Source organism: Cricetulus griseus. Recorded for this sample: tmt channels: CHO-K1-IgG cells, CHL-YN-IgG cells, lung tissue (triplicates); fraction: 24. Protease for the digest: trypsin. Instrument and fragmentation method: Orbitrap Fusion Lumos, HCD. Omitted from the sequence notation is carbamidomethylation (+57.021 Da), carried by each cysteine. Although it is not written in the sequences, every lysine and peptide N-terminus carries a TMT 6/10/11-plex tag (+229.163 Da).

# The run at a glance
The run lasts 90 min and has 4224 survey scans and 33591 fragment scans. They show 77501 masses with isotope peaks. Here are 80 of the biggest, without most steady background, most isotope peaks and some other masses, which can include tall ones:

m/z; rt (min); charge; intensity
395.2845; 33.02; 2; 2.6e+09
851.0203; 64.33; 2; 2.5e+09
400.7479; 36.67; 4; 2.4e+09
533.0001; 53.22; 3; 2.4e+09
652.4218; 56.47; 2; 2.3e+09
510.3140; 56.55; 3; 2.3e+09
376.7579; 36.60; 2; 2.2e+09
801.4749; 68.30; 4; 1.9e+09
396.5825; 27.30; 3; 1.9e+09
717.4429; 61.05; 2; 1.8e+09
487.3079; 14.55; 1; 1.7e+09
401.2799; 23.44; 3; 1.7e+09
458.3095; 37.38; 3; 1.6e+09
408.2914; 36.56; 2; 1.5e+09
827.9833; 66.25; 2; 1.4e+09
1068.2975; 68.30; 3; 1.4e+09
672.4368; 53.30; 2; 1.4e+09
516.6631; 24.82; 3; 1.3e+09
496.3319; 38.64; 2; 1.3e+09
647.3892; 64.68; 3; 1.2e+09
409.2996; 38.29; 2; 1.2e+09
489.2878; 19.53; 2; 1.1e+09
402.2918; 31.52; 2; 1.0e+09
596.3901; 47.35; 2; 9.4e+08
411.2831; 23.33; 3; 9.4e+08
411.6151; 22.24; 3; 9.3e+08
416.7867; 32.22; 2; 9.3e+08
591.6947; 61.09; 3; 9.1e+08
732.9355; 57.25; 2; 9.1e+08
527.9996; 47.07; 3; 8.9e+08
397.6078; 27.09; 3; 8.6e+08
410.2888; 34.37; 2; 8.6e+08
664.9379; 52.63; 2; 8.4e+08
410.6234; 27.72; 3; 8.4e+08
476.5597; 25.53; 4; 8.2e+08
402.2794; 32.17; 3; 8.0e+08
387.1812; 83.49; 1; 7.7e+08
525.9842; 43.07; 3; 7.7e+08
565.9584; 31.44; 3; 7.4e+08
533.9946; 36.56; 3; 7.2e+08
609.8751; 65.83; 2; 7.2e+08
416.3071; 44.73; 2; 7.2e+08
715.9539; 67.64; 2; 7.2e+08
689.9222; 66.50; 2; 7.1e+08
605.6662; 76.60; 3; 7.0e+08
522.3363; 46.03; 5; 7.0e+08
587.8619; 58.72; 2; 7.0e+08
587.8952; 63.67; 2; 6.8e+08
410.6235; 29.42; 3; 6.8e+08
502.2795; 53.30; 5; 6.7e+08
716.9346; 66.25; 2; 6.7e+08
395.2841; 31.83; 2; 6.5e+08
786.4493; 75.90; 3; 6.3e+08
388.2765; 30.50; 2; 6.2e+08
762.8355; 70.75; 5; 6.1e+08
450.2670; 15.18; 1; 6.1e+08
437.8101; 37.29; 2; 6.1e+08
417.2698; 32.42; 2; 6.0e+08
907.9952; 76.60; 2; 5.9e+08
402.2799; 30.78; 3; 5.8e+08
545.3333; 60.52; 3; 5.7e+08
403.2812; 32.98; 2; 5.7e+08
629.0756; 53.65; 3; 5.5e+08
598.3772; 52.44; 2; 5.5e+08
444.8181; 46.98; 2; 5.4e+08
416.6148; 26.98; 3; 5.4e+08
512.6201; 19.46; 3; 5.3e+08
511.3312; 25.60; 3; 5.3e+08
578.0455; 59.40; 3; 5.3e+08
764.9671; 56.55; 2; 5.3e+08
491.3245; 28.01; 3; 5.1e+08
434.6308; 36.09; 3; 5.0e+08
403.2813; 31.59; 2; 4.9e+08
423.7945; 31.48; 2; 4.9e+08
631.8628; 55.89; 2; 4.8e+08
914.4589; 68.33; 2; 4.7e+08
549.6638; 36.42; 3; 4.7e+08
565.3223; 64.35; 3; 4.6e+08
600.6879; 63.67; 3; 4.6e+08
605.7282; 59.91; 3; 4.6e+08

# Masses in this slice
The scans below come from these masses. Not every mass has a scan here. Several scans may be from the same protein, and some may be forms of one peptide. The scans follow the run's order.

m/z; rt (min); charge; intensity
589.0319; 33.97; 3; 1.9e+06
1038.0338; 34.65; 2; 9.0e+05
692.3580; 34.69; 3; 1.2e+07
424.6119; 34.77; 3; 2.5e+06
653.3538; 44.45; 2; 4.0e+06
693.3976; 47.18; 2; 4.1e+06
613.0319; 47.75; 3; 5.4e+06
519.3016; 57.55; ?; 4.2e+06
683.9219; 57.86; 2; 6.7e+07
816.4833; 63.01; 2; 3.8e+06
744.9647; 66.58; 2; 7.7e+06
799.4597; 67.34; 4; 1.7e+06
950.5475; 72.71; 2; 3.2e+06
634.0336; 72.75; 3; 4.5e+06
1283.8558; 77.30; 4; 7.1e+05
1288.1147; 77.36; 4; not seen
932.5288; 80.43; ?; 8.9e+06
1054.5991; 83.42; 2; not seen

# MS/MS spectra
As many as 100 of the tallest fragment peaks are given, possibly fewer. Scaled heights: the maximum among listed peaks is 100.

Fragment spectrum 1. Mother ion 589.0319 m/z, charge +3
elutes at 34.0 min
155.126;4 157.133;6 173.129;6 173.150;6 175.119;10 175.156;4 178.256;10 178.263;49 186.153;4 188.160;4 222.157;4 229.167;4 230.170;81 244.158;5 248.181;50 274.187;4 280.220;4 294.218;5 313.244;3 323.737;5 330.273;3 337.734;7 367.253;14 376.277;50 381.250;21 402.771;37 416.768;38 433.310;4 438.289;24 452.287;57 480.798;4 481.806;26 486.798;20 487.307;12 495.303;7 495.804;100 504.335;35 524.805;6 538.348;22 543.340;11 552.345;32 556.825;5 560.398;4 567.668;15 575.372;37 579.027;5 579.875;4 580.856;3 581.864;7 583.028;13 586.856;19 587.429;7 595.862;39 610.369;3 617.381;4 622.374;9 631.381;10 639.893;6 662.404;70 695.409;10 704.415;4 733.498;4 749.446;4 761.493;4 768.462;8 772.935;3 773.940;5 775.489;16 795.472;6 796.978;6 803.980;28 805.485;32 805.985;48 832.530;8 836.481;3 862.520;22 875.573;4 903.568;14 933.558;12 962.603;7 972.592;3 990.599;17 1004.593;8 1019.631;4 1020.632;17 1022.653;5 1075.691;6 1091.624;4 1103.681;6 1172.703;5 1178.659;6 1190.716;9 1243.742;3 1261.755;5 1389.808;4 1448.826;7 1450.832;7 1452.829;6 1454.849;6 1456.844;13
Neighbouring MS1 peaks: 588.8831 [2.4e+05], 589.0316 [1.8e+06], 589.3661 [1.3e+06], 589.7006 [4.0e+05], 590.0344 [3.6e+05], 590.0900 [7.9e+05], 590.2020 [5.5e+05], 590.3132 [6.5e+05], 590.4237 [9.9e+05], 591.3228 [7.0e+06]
Suggested sequence: KSSAASLSAQK (0.99)
From: BRCA1-associated protein (Brap, G3H291)
Peak labels: 495.804 = b6(2+), 230.170 = intact tag, 662.404 = y4, 452.287 = b5(2+), 376.277 = y1, 595.862 = b8(2+), 416.768 = b4(2+), 575.372 = y3, 504.335 = y2, 552.345 = b7(2+), 862.520 = y6, 381.250 = b3(2+), 486.798 = b6-H2O(2+), 586.856 = b8-H2O(2+), 990.599 = b6, 775.489 = y5, 903.568 = b5, 583.028 = prec-H2O(3+), 487.307 = y2-NH3, 933.558 = y7, 543.340 = b7-H2O(2+), 695.409 = b10(2+), 631.381 = b9(2+), 1190.716 = b8, 622.374 = b9-H2O(2+), 832.530 = b4, 1004.593 = y8, 962.603 = a6, 337.734 = b2(2+), 587.429 = b1, 1178.659 = y10, 1075.691 = a7, 1103.681 = b7, 294.218 = b1(2+), 1261.755 = b9, 1172.703 = b8-H2O, 244.158 = y2-NH3(2+), 1091.624 = y9, 875.573 = a5, 761.493 = b3, 733.498 = a3, 1389.808 = b10, 972.592 = b6-H2O, 1243.742 = b9-H2O

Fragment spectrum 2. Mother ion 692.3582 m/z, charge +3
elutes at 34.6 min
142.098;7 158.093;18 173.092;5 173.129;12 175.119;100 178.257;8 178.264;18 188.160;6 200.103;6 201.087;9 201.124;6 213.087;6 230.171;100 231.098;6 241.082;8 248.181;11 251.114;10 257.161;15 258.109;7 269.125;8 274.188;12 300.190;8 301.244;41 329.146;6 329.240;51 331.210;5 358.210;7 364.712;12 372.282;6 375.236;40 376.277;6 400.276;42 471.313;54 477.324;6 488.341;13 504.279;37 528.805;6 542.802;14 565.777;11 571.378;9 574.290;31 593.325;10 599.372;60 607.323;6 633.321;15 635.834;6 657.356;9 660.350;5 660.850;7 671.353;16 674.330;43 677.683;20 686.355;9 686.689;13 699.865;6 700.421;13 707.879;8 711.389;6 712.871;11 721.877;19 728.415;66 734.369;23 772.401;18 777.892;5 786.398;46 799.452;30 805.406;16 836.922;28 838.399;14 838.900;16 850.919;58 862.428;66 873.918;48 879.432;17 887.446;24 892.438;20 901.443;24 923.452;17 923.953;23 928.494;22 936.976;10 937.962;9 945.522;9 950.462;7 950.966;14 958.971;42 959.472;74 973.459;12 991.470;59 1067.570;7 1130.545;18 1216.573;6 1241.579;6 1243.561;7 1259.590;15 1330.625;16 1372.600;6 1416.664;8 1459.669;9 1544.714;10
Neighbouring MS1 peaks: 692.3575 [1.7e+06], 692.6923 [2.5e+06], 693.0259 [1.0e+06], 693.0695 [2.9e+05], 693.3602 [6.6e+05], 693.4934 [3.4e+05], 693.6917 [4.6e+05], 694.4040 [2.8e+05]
Suggested sequence: VAAQEAEREGATEETVR (0.99)
From: Methylthioribose-1-phosphate isomerase (Mri1, G3HCZ4)
Peak labels: 175.119 = y1, 230.171 = intact tag, 862.428 = y8, 728.415 = b5, 599.372 = b4, 991.470 = y9, 850.919 = b14(2+), 471.313 = b3, 329.240 = b1, 873.918 = y16(2+), 786.398 = b13(2+), 674.330 = y12(2+), 400.276 = b2, 301.244 = a1, 375.236 = y3, 504.279 = y4, 574.290 = y10(2+), 799.452 = b6, 901.443 = b15(2+), 734.369 = y6, 928.494 = b7, 892.438 = b15-H2O(2+), 721.877 = b12(2+), 158.093 = y1-NH3, 1130.545 = y10-NH3, 805.406 = y7, 838.900 = y15(2+) M+1, 1330.625 = y12-NH3, 671.353 = b11(2+), 633.321 = y5, 1259.590 = y11-NH3, 257.161 = y2-NH3, 838.399 = y15(2+), 542.802 = b8(2+), 686.689 = prec-NH3(3+), 700.421 = a5, 274.188 = y2, 973.459 = y9-H2O, 173.129 = int(TV-CO), 712.871 = b12-H2O(2+), 565.777 = y10-NH3(2+), 1459.669 = y13-NH3, 686.355 = prec-H2O(3+), 201.087 = int(EA), 571.378 = a4, 358.210 = y3-NH3, 258.109 = int(QE), 1067.570 = b8-NH3, 231.098 = int(TE), 635.834 = b10(2+), 200.103 = int(AQ), 607.323 = b9(2+), 329.146 = int(AQE), 201.124 = int(TV), 711.389 = b5-NH3, 372.282 = a2, 213.087 = int(TE-H2O), 777.892 = b13-NH3(2+), 173.092 = int(AT)

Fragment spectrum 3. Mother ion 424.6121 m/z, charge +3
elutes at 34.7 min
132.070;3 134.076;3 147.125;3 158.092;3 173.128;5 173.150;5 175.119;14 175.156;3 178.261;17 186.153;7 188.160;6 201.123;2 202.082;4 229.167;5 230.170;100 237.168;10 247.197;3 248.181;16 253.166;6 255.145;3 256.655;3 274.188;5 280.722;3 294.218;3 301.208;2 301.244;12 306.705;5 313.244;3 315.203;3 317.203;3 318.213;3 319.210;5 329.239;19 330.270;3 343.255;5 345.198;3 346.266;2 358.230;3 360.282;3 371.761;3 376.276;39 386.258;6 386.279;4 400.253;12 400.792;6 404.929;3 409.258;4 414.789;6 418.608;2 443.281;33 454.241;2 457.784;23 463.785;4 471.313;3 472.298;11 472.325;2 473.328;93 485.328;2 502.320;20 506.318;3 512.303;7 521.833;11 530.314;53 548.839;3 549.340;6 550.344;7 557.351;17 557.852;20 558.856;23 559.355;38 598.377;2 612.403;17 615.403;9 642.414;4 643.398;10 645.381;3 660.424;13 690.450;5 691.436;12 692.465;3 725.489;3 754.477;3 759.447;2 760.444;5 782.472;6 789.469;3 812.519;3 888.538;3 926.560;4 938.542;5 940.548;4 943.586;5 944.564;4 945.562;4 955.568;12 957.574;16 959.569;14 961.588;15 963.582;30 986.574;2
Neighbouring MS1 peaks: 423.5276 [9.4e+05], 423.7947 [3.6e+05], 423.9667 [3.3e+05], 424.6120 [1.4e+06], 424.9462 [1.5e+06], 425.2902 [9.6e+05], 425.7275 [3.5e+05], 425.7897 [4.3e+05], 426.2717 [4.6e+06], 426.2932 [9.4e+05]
Suggested sequence: VNSLRPK (0.99)
From: G-patch domain and KOW motifs-containing protein (Gpkow, G3HNC0)
Peak labels: 230.170 = intact tag, 473.328 = y2, 530.314 = b3, 376.276 = y1, 443.281 = b2, 502.320 = a3, 329.239 = b1, 612.403 = y3-NH3, 400.253 = b5(2+), 301.244 = a1, 472.298 = y6(2+), 643.398 = b4, 237.168 = y2(2+), 615.403 = a4, 512.303 = b3-H2O, 782.472 = b5-NH3, 943.586 = y6, 306.705 = y3-NH3(2+), 926.560 = y6-NH3, 463.785 = y6-NH3(2+), 812.519 = y5-NH3, 315.203 = y6(3+), 725.489 = y4-NH3, 371.761 = y4(2+), 418.608 = prec-H2O(3+)

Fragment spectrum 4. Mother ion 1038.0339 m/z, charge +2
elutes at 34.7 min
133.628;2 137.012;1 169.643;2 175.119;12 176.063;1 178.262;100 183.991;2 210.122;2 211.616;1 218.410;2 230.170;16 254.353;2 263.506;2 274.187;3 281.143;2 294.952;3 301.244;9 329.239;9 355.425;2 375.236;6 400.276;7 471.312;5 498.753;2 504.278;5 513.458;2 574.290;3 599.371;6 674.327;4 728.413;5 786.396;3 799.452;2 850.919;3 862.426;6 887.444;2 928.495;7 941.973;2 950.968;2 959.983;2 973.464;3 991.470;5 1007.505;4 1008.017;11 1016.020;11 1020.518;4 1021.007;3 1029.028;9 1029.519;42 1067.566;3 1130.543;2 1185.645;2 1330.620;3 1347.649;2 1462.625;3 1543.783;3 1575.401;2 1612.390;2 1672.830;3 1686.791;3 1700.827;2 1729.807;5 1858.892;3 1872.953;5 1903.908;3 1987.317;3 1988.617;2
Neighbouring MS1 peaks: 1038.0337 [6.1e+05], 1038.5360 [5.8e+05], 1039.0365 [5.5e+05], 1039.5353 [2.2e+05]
The same neutral mass as scan 2, in a different charge state and at about the same time. The peaks in common include scan 2's y1, y2, y3, y4, y8, y9, y10(2+) and y12(2+).
Suggested sequence: VAAQEAEREGATEETVR (0.99)
From: Methylthioribose-1-phosphate isomerase (Mri1, G3HCZ4)
Peak labels: 1029.519 = prec-NH3(2+), 230.170 = intact tag, 175.119 = y1, 301.244 = a1, 329.239 = b1, 1029.028 = prec-H2O(2+), 400.276 = b2, 928.495 = b7, 862.426 = y8, 599.371 = b4, 375.236 = y3, 504.278 = y4, 991.470 = y9, 728.413 = b5, 471.312 = b3, 1729.807 = y16-NH3, 674.327 = y12(2+), 1672.830 = a14, 850.919 = b14(2+), 973.464 = y9-H2O, 274.187 = y2, 1330.620 = y12-NH3, 786.396 = b13(2+), 574.290 = y10(2+), 1067.566 = b8-NH3, 941.973 = b16-H2O(2+), 1700.827 = b14, 799.452 = b6, 1347.649 = y12, 1130.543 = y10-NH3, 950.968 = b16(2+)

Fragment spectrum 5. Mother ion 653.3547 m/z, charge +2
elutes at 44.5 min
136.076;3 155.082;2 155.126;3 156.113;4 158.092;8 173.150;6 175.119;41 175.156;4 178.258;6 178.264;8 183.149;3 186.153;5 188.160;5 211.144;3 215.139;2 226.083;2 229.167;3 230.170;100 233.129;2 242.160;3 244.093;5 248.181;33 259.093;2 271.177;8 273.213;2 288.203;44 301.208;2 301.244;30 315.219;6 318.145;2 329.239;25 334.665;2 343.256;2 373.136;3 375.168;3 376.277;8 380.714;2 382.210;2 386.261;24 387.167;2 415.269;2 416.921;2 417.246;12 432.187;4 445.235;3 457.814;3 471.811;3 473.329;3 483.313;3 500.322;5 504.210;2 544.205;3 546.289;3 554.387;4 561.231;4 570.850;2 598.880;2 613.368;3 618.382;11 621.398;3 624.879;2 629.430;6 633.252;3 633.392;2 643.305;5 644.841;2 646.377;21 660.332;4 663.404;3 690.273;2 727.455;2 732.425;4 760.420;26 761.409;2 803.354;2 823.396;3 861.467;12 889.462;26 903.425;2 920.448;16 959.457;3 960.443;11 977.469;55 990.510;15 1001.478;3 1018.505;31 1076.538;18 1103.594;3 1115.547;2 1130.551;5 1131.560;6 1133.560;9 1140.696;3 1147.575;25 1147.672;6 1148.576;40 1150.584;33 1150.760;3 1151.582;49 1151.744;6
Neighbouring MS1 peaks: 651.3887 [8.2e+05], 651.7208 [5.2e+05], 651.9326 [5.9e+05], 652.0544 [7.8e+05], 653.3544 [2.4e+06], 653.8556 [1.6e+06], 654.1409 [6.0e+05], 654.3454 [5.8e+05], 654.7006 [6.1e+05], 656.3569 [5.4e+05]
Suggested sequence: VGPYNEELR (0.99)
From: Tubulin-folding cofactor B (Tbcb, A0A9J7GNU9)
Peak labels: 230.170 = intact tag, 977.469 = y8, 288.203 = y2, 175.119 = y1, 1018.505 = b7, 301.244 = a1, 889.462 = b6, 760.420 = b5, 329.239 = b1, 386.261 = b2, 646.377 = b4, 920.448 = y7, 990.510 = a7, 417.246 = y3, 861.467 = a6, 618.382 = a4, 960.443 = y8-NH3, 158.092 = y1-NH3, 271.177 = y2-NH3, 244.093 = int(NE), 643.305 = y5-NH3, 732.425 = a5, 660.332 = y5, 432.187 = int(GPYN), 823.396 = y6, 375.168 = int(PYN), 373.136 = int(NEE), 959.457 = y8-H2O, 546.289 = y4, 136.076 = Y immonium, 633.252 = int(PYNEE), 1001.478 = b7-NH3, 483.313 = b3, 155.082 = int(GP), 318.145 = int(GPY), 504.210 = int(PYNE), 226.083 = int(NE-H2O), 644.841 = prec-NH3(2+), 903.425 = y7-NH3, 259.093 = int(EE)

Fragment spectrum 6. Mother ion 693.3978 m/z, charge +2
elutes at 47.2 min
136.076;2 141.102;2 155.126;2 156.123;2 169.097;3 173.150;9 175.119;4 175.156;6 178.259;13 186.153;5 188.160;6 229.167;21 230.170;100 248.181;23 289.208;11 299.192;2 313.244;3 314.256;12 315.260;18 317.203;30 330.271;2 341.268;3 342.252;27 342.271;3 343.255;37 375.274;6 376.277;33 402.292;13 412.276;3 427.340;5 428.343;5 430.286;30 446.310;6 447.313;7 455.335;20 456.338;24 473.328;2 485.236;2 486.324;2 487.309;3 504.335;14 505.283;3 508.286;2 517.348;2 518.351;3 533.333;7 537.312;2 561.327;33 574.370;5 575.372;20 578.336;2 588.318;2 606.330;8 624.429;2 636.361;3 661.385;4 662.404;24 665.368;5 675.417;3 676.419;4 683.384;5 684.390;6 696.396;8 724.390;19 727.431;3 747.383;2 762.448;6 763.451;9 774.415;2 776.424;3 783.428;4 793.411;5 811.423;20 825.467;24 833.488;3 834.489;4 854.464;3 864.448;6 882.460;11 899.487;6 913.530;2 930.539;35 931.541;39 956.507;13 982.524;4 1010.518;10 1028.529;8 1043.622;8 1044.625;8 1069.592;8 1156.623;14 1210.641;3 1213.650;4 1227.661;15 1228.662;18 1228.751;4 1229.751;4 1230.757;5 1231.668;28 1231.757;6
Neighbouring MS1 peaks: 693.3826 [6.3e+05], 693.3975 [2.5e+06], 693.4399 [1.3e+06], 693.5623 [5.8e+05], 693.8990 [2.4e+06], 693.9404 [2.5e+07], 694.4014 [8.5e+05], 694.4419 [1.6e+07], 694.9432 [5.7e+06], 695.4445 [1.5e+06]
Suggested sequence: SLMYSAQK (0.99)
From: 1-phosphatidylinositol 4,5-bisphosphate phosphodiesterase gamma (Plcg1, A0A9J7K9A8)
Peak labels: 230.170 = intact tag, 376.277 = y1, 561.327 = b3, 317.203 = b1, 430.286 = b2, 825.467 = y5, 662.404 = y4, 575.372 = y3, 811.423 = b5, 724.390 = b4, 504.335 = y2, 956.507 = y6, 402.292 = a2, 882.460 = b6, 289.208 = a1, 1010.518 = b7, 1069.592 = y7, 696.396 = a4, 533.333 = a3, 684.390 = prec-H2O(2+), 864.448 = b6-H2O, 793.411 = b5-H2O, 783.428 = a5, 982.524 = a7, 854.464 = a6, 412.276 = b2-H2O, 487.309 = y2-NH3, 136.076 = Y immonium, 486.324 = y2-H2O

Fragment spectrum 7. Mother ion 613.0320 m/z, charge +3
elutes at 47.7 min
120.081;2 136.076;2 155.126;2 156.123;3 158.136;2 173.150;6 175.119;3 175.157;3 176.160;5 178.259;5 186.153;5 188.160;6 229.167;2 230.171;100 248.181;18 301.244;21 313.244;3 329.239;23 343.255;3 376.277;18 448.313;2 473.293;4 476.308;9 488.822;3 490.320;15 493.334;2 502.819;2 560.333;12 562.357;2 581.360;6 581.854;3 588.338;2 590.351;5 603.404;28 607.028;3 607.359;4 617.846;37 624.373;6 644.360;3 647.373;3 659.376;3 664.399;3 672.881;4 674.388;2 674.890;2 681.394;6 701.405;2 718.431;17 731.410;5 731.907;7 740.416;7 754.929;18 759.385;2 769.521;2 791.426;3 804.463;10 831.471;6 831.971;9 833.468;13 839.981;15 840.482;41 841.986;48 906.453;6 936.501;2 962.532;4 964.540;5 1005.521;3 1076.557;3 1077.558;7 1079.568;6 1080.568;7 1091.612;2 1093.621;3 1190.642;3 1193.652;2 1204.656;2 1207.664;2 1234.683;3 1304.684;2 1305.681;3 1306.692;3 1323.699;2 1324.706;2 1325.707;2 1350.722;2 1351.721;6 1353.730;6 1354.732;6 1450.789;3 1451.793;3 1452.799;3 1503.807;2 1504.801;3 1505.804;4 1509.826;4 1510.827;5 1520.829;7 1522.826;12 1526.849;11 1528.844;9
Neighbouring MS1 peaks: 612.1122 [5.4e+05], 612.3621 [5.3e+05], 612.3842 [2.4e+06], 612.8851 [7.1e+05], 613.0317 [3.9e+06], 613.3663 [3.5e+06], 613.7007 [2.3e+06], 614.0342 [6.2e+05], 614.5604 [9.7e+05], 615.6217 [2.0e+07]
Suggested sequence: VFNGKDDINK (0.99)
From: Platelet glycoprotein 4 (Cd36, A0A061IQI3)
Peak labels: 230.171 = intact tag, 617.846 = b7(2+), 603.404 = y3, 329.239 = b1, 301.244 = a1, 376.277 = y1, 754.929 = y9(2+), 718.431 = y4, 490.320 = y2, 560.333 = b6(2+), 476.308 = b2, 731.907 = b9(2+) M+1, 681.394 = y8(2+), 624.373 = y7(2+), 590.351 = b3, 731.410 = b9(2+), 607.359 = prec-NH3(3+), 473.293 = y2-NH3, 672.881 = y8-NH3(2+), 1234.683 = b7, 607.028 = prec-H2O(3+), 644.360 = int(NGKD), 647.373 = b4, 120.081 = F immonium, 448.313 = a2, 502.819 = b5(2+), 674.890 = b8(2+) M+1, 674.388 = b8(2+), 562.357 = a3, 701.405 = y4-NH3

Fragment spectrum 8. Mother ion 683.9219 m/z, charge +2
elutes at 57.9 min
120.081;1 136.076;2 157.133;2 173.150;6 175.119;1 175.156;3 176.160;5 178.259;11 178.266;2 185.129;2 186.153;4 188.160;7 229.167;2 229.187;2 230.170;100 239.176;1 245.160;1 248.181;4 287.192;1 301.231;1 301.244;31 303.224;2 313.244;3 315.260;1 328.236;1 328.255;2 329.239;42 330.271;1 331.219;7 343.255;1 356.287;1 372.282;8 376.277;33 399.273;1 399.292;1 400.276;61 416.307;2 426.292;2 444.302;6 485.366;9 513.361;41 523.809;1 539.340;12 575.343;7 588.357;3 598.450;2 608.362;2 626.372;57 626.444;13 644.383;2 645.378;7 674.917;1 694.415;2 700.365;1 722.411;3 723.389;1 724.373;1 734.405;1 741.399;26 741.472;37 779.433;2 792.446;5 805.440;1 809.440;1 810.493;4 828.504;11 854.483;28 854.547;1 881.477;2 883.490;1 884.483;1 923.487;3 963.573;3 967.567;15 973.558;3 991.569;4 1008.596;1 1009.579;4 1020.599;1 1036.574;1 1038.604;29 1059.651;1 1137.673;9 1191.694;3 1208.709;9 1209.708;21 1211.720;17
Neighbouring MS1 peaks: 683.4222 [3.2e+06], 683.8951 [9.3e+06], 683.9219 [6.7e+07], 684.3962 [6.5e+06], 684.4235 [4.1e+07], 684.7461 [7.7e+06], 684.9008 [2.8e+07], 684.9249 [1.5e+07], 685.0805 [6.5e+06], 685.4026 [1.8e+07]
Suggested sequence: VAIIDSYK (0.99)
From: Platelet glycoprotein 4 (Cd36, A0A061IQI3)
Peak labels: 230.170 = intact tag, 400.276 = b2, 626.372 = y3, 329.239 = b1, 513.361 = b3, 741.472 = b5, 376.277 = y1, 301.244 = a1, 1038.604 = y7, 854.483 = y5, 741.399 = y4, 967.567 = y6, 626.444 = b4, 539.340 = y2, 828.504 = b6, 485.366 = a3, 372.282 = a2, 991.569 = b7, 810.493 = b6-H2O, 963.573 = a7, 973.558 = b7-H2O, 157.133 = int(AI-CO), 136.076 = Y immonium, 598.450 = a4, 608.362 = y3-H2O, 185.129 = int(AI), 674.917 = prec-H2O(2+), 1020.599 = y7-H2O, 724.373 = y4-NH3, 723.389 = y4-H2O

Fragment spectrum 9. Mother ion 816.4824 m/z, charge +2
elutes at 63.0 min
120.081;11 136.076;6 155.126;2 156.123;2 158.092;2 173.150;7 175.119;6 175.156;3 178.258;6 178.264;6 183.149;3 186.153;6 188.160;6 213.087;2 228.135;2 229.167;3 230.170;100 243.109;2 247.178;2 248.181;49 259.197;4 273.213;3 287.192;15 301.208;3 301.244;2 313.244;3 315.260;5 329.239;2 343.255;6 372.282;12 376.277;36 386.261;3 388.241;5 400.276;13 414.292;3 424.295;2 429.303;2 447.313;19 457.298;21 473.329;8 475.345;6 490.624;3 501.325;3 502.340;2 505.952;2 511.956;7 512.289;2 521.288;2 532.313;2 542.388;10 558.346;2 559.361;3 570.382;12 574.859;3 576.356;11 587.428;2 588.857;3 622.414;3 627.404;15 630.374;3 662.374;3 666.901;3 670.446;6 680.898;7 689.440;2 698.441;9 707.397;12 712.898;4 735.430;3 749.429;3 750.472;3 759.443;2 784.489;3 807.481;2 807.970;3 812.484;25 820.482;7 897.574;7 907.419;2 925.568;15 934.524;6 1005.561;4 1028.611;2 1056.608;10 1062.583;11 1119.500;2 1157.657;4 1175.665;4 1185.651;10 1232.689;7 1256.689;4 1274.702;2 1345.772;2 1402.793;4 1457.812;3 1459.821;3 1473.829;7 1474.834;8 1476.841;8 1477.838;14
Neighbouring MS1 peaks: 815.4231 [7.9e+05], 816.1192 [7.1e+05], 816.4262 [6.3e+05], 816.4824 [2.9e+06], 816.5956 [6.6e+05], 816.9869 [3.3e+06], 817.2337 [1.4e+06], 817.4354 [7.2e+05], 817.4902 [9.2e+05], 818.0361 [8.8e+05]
Suggested sequence: GLGLGANLMEAK (0.99)
From: G-patch domain and KOW motifs-containing protein (Gpkow, G3HNC0)
Peak labels: 230.170 = intact tag, 376.277 = y1, 812.484 = b7, 457.298 = b3, 447.313 = y2, 925.568 = b8, 627.404 = b5, 287.192 = b1, 400.276 = b2, 372.282 = a2, 570.382 = b4, 707.397 = y4, 1062.583 = y8, 576.356 = y3, 542.388 = a4, 1185.651 = b10, 1056.608 = b9, 698.441 = b6, 1232.689 = y10, 820.482 = y5, 897.574 = a8, 934.524 = y6, 670.446 = a6, 1005.561 = y7, 1256.689 = b11, 1157.657 = y9-H2O, 259.197 = a1, 1175.665 = y9, 784.489 = a7, 807.970 = prec-NH3(2+), 1345.772 = y11, 558.346 = y3-H2O, 429.303 = a3, 1028.611 = a9, 228.135 = int(NL), 243.109 = int(GAN), 807.481 = prec-H2O(2+)

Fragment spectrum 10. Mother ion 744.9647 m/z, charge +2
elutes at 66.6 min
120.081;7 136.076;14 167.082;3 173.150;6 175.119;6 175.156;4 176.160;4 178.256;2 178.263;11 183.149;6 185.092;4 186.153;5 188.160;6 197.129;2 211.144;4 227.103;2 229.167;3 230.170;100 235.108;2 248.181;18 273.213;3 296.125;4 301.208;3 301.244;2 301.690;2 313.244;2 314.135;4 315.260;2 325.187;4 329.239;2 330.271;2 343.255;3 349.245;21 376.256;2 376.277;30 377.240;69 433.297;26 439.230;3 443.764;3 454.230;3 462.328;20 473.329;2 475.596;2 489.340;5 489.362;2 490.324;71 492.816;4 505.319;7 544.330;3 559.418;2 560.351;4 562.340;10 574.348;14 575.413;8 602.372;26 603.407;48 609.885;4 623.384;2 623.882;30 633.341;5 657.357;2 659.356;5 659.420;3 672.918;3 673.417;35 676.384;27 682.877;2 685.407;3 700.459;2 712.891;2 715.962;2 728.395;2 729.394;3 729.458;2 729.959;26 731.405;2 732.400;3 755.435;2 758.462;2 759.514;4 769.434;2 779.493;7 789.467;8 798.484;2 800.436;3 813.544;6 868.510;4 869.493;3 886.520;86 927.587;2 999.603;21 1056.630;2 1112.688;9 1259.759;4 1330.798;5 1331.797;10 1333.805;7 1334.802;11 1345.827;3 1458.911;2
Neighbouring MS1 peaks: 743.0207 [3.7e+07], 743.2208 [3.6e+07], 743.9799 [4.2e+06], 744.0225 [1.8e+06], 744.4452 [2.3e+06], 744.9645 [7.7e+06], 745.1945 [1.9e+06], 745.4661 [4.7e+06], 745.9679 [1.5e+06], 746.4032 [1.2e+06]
Suggested sequence: FILPINEGK (0.99)
From: Ribosome maturation protein SBDS (Sbds, A0A061I714)
Peak labels: 230.170 = intact tag, 886.520 = y6, 490.324 = b2, 377.240 = b1, 603.407 = b3, 376.277 = y1, 676.384 = y4, 433.297 = y2, 349.245 = a1, 999.603 = y7, 462.328 = a2, 562.340 = y3, 1112.688 = y8, 789.467 = y5, 575.413 = a3, 120.081 = F immonium, 813.544 = b5, 183.149 = int(LP-CO), 659.356 = y4-NH3, 868.510 = y6-H2O, 325.187 = int(PIN), 211.144 = int(LP), 869.493 = y6-NH3, 544.330 = y3-H2O, 454.230 = int(PINE), 443.764 = y6(2+), 1056.630 = b7, 700.459 = b4, 927.587 = b6

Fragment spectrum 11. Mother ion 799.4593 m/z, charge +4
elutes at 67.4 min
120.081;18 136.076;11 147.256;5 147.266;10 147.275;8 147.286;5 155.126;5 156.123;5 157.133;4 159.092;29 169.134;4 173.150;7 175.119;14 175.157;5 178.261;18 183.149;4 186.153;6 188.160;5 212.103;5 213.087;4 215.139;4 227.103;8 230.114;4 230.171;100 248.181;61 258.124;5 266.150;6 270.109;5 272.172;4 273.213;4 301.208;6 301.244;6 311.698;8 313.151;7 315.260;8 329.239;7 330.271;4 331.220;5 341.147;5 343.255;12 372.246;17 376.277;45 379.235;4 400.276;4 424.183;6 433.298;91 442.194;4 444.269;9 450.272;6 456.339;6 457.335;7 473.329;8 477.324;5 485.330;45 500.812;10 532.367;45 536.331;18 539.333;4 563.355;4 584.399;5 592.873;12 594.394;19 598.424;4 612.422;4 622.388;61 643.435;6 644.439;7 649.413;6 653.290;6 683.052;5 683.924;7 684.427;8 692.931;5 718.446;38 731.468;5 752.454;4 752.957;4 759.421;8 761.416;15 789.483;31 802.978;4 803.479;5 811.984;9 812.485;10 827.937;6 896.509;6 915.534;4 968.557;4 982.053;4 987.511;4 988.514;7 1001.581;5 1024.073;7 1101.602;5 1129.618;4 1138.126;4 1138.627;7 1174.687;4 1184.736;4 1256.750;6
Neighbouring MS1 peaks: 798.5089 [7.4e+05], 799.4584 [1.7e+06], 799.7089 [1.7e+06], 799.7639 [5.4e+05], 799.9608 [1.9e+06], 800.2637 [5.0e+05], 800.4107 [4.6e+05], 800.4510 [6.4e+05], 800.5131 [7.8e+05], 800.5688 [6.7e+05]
Suggested sequence: AALHPPALAILSHTPDGATQTIAWVGK (0.99)
From: Probable aminopeptidase NPEPL1 (Npepl1, A0A8C2QD45)
Peak labels: 230.171 = intact tag, 433.298 = y2, 622.388 = b4, 376.277 = y1, 532.367 = y3, 485.330 = b3, 718.446 = y4, 789.483 = y5, 159.092 = W immonium, 594.394 = a4, 536.331 = b9(2+), 372.246 = b2, 592.873 = b10(2+), 500.812 = b8(2+), 812.485 = b14(2+) M+1, 444.269 = b7(2+), 811.984 = b14(2+), 311.698 = b4(2+), 684.427 = b12-H2O(2+) M+1, 1138.627 = b21-NH3(2+), 683.924 = b12-H2O(2+), 457.335 = a3, 450.272 = int(PPALA), 301.208 = b1, 649.413 = b11(2+), 266.150 = int(PPA), 258.124 = int(AW), 341.147 = int(PDGA), 212.103 = int(TQ-H2O), 692.931 = b12(2+), 270.109 = int(PDG), 803.479 = b14-H2O(2+) M+1, 230.114 = int(TQ), 1184.736 = b10, 379.235 = int(PPAL), 213.087 = int(PD), 802.978 = b14-H2O(2+), 563.355 = int(PPALAI), 982.053 = b18(2+), 752.957 = b13-H2O(2+) M+1, 273.213 = a1, 1138.126 = b21-H2O(2+), 752.454 = b13-H2O(2+), 442.194 = int(PDGAT), 215.139 = int(TI)

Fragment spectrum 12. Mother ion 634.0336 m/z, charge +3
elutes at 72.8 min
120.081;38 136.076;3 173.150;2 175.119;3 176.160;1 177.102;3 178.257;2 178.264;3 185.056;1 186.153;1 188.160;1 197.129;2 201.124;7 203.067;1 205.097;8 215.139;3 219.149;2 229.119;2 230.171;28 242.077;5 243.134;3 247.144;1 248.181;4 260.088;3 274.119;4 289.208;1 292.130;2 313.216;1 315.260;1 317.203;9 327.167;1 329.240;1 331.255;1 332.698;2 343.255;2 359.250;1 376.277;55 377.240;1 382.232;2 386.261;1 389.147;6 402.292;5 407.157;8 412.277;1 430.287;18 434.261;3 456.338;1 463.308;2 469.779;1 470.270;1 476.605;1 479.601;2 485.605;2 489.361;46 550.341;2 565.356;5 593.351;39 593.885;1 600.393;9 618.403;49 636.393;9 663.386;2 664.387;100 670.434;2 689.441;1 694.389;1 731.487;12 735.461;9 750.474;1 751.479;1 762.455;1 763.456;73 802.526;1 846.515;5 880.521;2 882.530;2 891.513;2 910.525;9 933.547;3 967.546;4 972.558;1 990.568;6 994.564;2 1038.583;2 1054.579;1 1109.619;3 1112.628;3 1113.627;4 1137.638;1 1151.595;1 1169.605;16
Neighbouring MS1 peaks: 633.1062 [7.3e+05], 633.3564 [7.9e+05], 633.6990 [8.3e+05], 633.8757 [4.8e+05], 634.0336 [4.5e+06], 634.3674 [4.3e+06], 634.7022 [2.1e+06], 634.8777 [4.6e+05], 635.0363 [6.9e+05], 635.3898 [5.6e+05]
Suggested sequence: SIYAVFGSDIELK (0.99)
From: Platelet glycoprotein 4 (Cd36, A0A061IQI3)
Peak labels: 664.387 = b4, 763.456 = b5, 376.277 = y1, 618.403 = y3, 489.361 = y2, 593.351 = b3, 120.081 = F immonium, 230.171 = intact tag, 430.287 = b2, 1169.605 = b9, 731.487 = y4, 735.461 = a5, 636.393 = a4, 600.393 = y3-H2O, 910.525 = b6, 317.203 = b1, 205.097 = int(FG), 407.157 = int(FGSD), 201.124 = int(DI-CO), 990.568 = y7, 846.515 = y5, 565.356 = a3, 242.077 = int(GSD-H2O), 402.292 = a2, 967.546 = b7, 274.119 = int(FGS-H2O), 136.076 = Y immonium, 177.102 = int(FG-CO), 215.139 = int(IE-CO), 933.547 = y6, 260.088 = int(GSD), 243.134 = int(IE), 292.130 = int(FGS), 219.149 = int(VF-CO), 882.530 = a6, 229.119 = int(DI), 289.208 = a1, 247.144 = int(VF), 1137.638 = y8, 972.558 = y7-H2O, 1054.579 = b8, 359.250 = y1-NH3, 203.067 = int(SD), 412.277 = b2-H2O, 1151.595 = b9-H2O, 185.056 = int(SD-H2O)

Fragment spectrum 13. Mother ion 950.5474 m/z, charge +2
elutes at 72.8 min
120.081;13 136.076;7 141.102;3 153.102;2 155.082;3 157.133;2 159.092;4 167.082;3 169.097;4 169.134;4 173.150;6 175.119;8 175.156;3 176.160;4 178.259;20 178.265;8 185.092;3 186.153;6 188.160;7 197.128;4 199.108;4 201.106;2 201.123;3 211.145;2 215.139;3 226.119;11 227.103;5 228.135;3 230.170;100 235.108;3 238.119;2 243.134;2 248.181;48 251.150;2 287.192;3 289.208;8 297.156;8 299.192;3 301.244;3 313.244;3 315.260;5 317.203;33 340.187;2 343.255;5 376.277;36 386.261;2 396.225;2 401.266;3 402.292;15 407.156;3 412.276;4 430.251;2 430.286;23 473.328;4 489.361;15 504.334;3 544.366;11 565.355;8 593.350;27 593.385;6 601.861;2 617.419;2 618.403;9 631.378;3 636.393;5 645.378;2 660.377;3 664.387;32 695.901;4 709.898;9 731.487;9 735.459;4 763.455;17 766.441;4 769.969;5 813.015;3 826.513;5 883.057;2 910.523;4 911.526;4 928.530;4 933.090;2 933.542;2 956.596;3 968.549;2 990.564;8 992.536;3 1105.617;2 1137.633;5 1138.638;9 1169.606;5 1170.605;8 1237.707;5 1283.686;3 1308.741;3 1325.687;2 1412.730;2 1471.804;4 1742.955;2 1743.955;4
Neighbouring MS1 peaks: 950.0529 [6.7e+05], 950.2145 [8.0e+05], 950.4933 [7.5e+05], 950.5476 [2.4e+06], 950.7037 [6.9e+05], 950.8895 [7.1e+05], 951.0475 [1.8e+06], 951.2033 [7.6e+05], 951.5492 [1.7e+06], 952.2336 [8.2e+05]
The same neutral mass as scan 12, in a different charge state and at about the same time. Recurring here: that scan's b9, y1, y2, y3, y4, y6, y7 and y8.
Suggested sequence: SIYAVFGSDIELK (0.99)
From: Platelet glycoprotein 4 (Cd36, A0A061IQI3)
Peak labels: 230.170 = intact tag, 376.277 = y1, 317.203 = b1, 664.387 = b4, 593.350 = b3, 430.286 = b2, 763.455 = b5, 489.361 = y2, 402.292 = a2, 120.081 = F immonium, 618.403 = y3, 731.487 = y4, 289.208 = a1, 565.355 = a3, 990.564 = y7, 136.076 = Y immonium, 1137.633 = y8, 1169.606 = b9, 636.393 = a4, 911.526 = b6 M+1, 412.276 = b2-H2O, 910.523 = b6, 735.459 = a5, 407.156 = int(FGSD), 933.542 = y6

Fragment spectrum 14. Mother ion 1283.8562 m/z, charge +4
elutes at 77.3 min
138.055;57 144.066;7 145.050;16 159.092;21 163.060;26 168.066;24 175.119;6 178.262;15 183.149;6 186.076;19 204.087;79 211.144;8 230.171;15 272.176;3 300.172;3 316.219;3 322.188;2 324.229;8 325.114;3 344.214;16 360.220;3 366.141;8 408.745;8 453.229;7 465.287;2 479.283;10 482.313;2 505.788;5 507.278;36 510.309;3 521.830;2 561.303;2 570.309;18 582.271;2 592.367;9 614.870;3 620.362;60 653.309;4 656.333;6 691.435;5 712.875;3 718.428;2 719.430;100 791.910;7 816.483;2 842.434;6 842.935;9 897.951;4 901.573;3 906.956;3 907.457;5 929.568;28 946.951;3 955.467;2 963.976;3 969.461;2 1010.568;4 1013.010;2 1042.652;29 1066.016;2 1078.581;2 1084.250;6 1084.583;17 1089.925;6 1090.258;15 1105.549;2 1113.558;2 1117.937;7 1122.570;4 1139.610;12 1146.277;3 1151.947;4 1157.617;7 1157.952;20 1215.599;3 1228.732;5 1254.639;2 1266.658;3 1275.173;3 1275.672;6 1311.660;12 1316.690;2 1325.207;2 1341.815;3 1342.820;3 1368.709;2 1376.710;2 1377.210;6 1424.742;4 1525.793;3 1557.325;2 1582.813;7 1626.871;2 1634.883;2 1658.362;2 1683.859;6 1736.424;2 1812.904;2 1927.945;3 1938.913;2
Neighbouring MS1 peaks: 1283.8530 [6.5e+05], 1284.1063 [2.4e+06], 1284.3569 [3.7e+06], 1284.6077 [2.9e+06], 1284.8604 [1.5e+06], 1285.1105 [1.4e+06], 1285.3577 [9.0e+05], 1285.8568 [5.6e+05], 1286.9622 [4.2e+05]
Suggested sequence: NYIVPILWLN(HexNAc2Hex9)ETGTIGDEKAEMFR (0.90)
From: Platelet glycoprotein 4 (Cd36, A0A061IQI3)
Peak labels: 719.430 = b4, 204.087 = HexNAc, 620.362 = b3, 138.055 = HexNAc fragment, 507.278 = b2, 1042.652 = b7, 929.568 = b6, 168.066 = HexNAc-2H2O, 159.092 = W immonium, 1157.952 = Y1(3+) M+1, 186.076 = HexNAc-H2O, 570.309 = y7(2+), 344.214 = b1, 230.171 = intact tag, 1090.258 = Y0(3+) M+1, 1139.610 = y7, 1311.660 = y9, 479.283 = a2, 842.935 = y13(2+) M+1, 592.367 = a3, 211.144 = int(PI), 324.229 = int(PIL), 366.141 = HexHexNAc, 791.910 = y12(2+), 144.066 = HexNAc fragment, 453.229 = y3, 1157.617 = Y1(3+), 1582.813 = y12, 1275.672 = y20(2+) M+1, 183.149 = int(PI-CO), 175.119 = y1, 842.434 = y13(2+), 656.333 = y9(2+), 1683.859 = y13, 1089.925 = Y0(3+), 1228.732 = b8, 691.435 = a4, 505.788 = y6(2+), 907.457 = y14(2+) M+1, 1010.568 = y6, 1424.742 = y10, 653.309 = y5, 897.951 = y14-H2O(2+), 300.172 = int(LW), 1525.793 = y11, 510.309 = int(PILW), 1342.820 = b9 M+1, 901.573 = a6, 1341.815 = b9, 963.976 = y15(2+), 1266.658 = y20-NH3(2+), 712.875 = y10(2+), 1275.173 = y20(2+), 906.956 = y14(2+), 272.176 = int(LW-CO), 316.219 = a1, 582.271 = y4, 955.467 = y15-NH3(2+), 816.483 = b5, 322.188 = y2, 1113.558 = y17(2+), 1812.904 = y14, 561.303 = y7-H2O(2+), 1254.639 = y8

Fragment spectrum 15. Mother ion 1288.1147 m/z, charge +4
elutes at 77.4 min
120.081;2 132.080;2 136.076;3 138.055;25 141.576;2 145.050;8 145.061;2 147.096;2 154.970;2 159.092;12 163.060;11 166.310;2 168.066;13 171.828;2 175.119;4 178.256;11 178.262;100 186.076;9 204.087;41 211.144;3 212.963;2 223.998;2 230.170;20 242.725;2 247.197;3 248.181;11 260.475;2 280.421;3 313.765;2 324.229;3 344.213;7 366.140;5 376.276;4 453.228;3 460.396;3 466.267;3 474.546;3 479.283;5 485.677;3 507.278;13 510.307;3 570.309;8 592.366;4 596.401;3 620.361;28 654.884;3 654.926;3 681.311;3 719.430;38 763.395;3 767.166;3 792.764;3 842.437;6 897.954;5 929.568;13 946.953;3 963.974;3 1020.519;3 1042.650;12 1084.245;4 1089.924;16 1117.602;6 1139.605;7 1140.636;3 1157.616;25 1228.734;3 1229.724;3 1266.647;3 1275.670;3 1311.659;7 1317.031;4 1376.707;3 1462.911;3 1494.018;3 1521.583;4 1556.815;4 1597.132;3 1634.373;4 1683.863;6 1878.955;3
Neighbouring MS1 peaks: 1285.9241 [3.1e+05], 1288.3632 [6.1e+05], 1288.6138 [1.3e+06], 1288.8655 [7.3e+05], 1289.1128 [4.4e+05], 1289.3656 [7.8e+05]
Suggested sequence: NYIVPILWLNETGTIGDEKAEMFR carrying about 1882 Da of N-glycan of unsettled composition (0.90)
From: Platelet glycoprotein 4 (Cd36, A0A061IQI3)
Peak labels: 204.087 = HexNAc, 719.430 = b4, 620.361 = b3, 1157.616 = Y1(3+), 138.055 = HexNAc fragment, 230.170 = intact tag, 1089.924 = Y0(3+), 929.568 = b6, 168.066 = HexNAc-2H2O, 507.278 = b2, 1042.650 = b7, 159.092 = W immonium, 186.076 = HexNAc-H2O, 570.309 = y7(2+), 1139.605 = y7, 1311.659 = y9, 344.213 = b1, 1683.863 = y13, 842.437 = y13(2+), 479.283 = a2, 366.140 = HexHexNAc, 897.954 = y14-H2O(2+), 592.366 = a3, 175.119 = y1, 1634.373 = Y0(2+), 963.974 = y15(2+), 211.144 = int(PI), 1266.647 = y20-NH3(2+), 763.395 = y11(2+), 1228.734 = b8, 453.228 = y3, 324.229 = int(PIL), 136.076 = Y immonium, 1020.519 = y16(2+), 510.307 = int(PILW), 120.081 = F immonium

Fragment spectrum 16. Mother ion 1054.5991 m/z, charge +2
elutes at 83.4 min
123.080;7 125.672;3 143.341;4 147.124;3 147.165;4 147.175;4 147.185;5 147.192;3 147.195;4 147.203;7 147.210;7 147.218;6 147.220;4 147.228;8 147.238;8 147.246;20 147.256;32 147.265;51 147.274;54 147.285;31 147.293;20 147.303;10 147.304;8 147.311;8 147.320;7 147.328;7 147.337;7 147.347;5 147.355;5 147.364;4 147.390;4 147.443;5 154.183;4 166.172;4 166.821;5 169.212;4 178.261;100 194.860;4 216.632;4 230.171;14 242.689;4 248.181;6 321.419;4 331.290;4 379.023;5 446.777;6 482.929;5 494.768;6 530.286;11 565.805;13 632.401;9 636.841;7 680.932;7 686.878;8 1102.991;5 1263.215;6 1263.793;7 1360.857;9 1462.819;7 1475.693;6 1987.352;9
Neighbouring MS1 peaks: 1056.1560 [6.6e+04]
Suggested sequence: none found

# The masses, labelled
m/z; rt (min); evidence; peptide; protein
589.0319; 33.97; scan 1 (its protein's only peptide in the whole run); KSSAASLSAQK; Brap (rests on one peptide)
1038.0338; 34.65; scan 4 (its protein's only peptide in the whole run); VAAQEAEREGATEETVR; Mri1 (rests on one peptide)
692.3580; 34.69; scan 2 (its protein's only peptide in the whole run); VAAQEAEREGATEETVR; Mri1 (rests on one peptide)
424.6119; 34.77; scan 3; VNSLRPK; Gpkow
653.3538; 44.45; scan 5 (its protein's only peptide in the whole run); VGPYNEELR; Tbcb (rests on one peptide)
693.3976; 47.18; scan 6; SLMYSAQK; Plcg1
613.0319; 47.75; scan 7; VFNGKDDINK; Cd36
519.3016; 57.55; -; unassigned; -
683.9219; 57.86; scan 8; VAIIDSYK; Cd36
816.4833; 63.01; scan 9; GLGLGANLMEAK; Gpkow
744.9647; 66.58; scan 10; FILPINEGK; Sbds
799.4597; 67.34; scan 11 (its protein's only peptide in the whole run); AALHPPALAILSHTPDGATQTIAWVGK; Npepl1 (rests on one peptide)
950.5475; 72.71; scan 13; SIYAVFGSDIELK; Cd36
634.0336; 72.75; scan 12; SIYAVFGSDIELK; Cd36
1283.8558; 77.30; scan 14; NYIVPILWLN(HexNAc2Hex9)ETGTIGDEKAEMFR; Cd36
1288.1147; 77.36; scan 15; NYIVPILWLNETGTIGDEKAEMFR, glycosylated (about 1882 Da of glycan, composition uncertain); Cd36
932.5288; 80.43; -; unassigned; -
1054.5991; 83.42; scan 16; unassigned; -

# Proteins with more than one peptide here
- Scans 3 and 9: 2 peptides of G-patch domain and KOW motifs-containing protein (Gpkow, G3HNC0). These scans cover residues 195-213 of its 484 residues.
- Scans 7, 8, 12, 13, 14 and 15: 4 peptides of Platelet glycoprotein 4 (Cd36, A0A061IQI3). These scans cover residues 214-231, 274-286 and 408-431 of its 472 residues.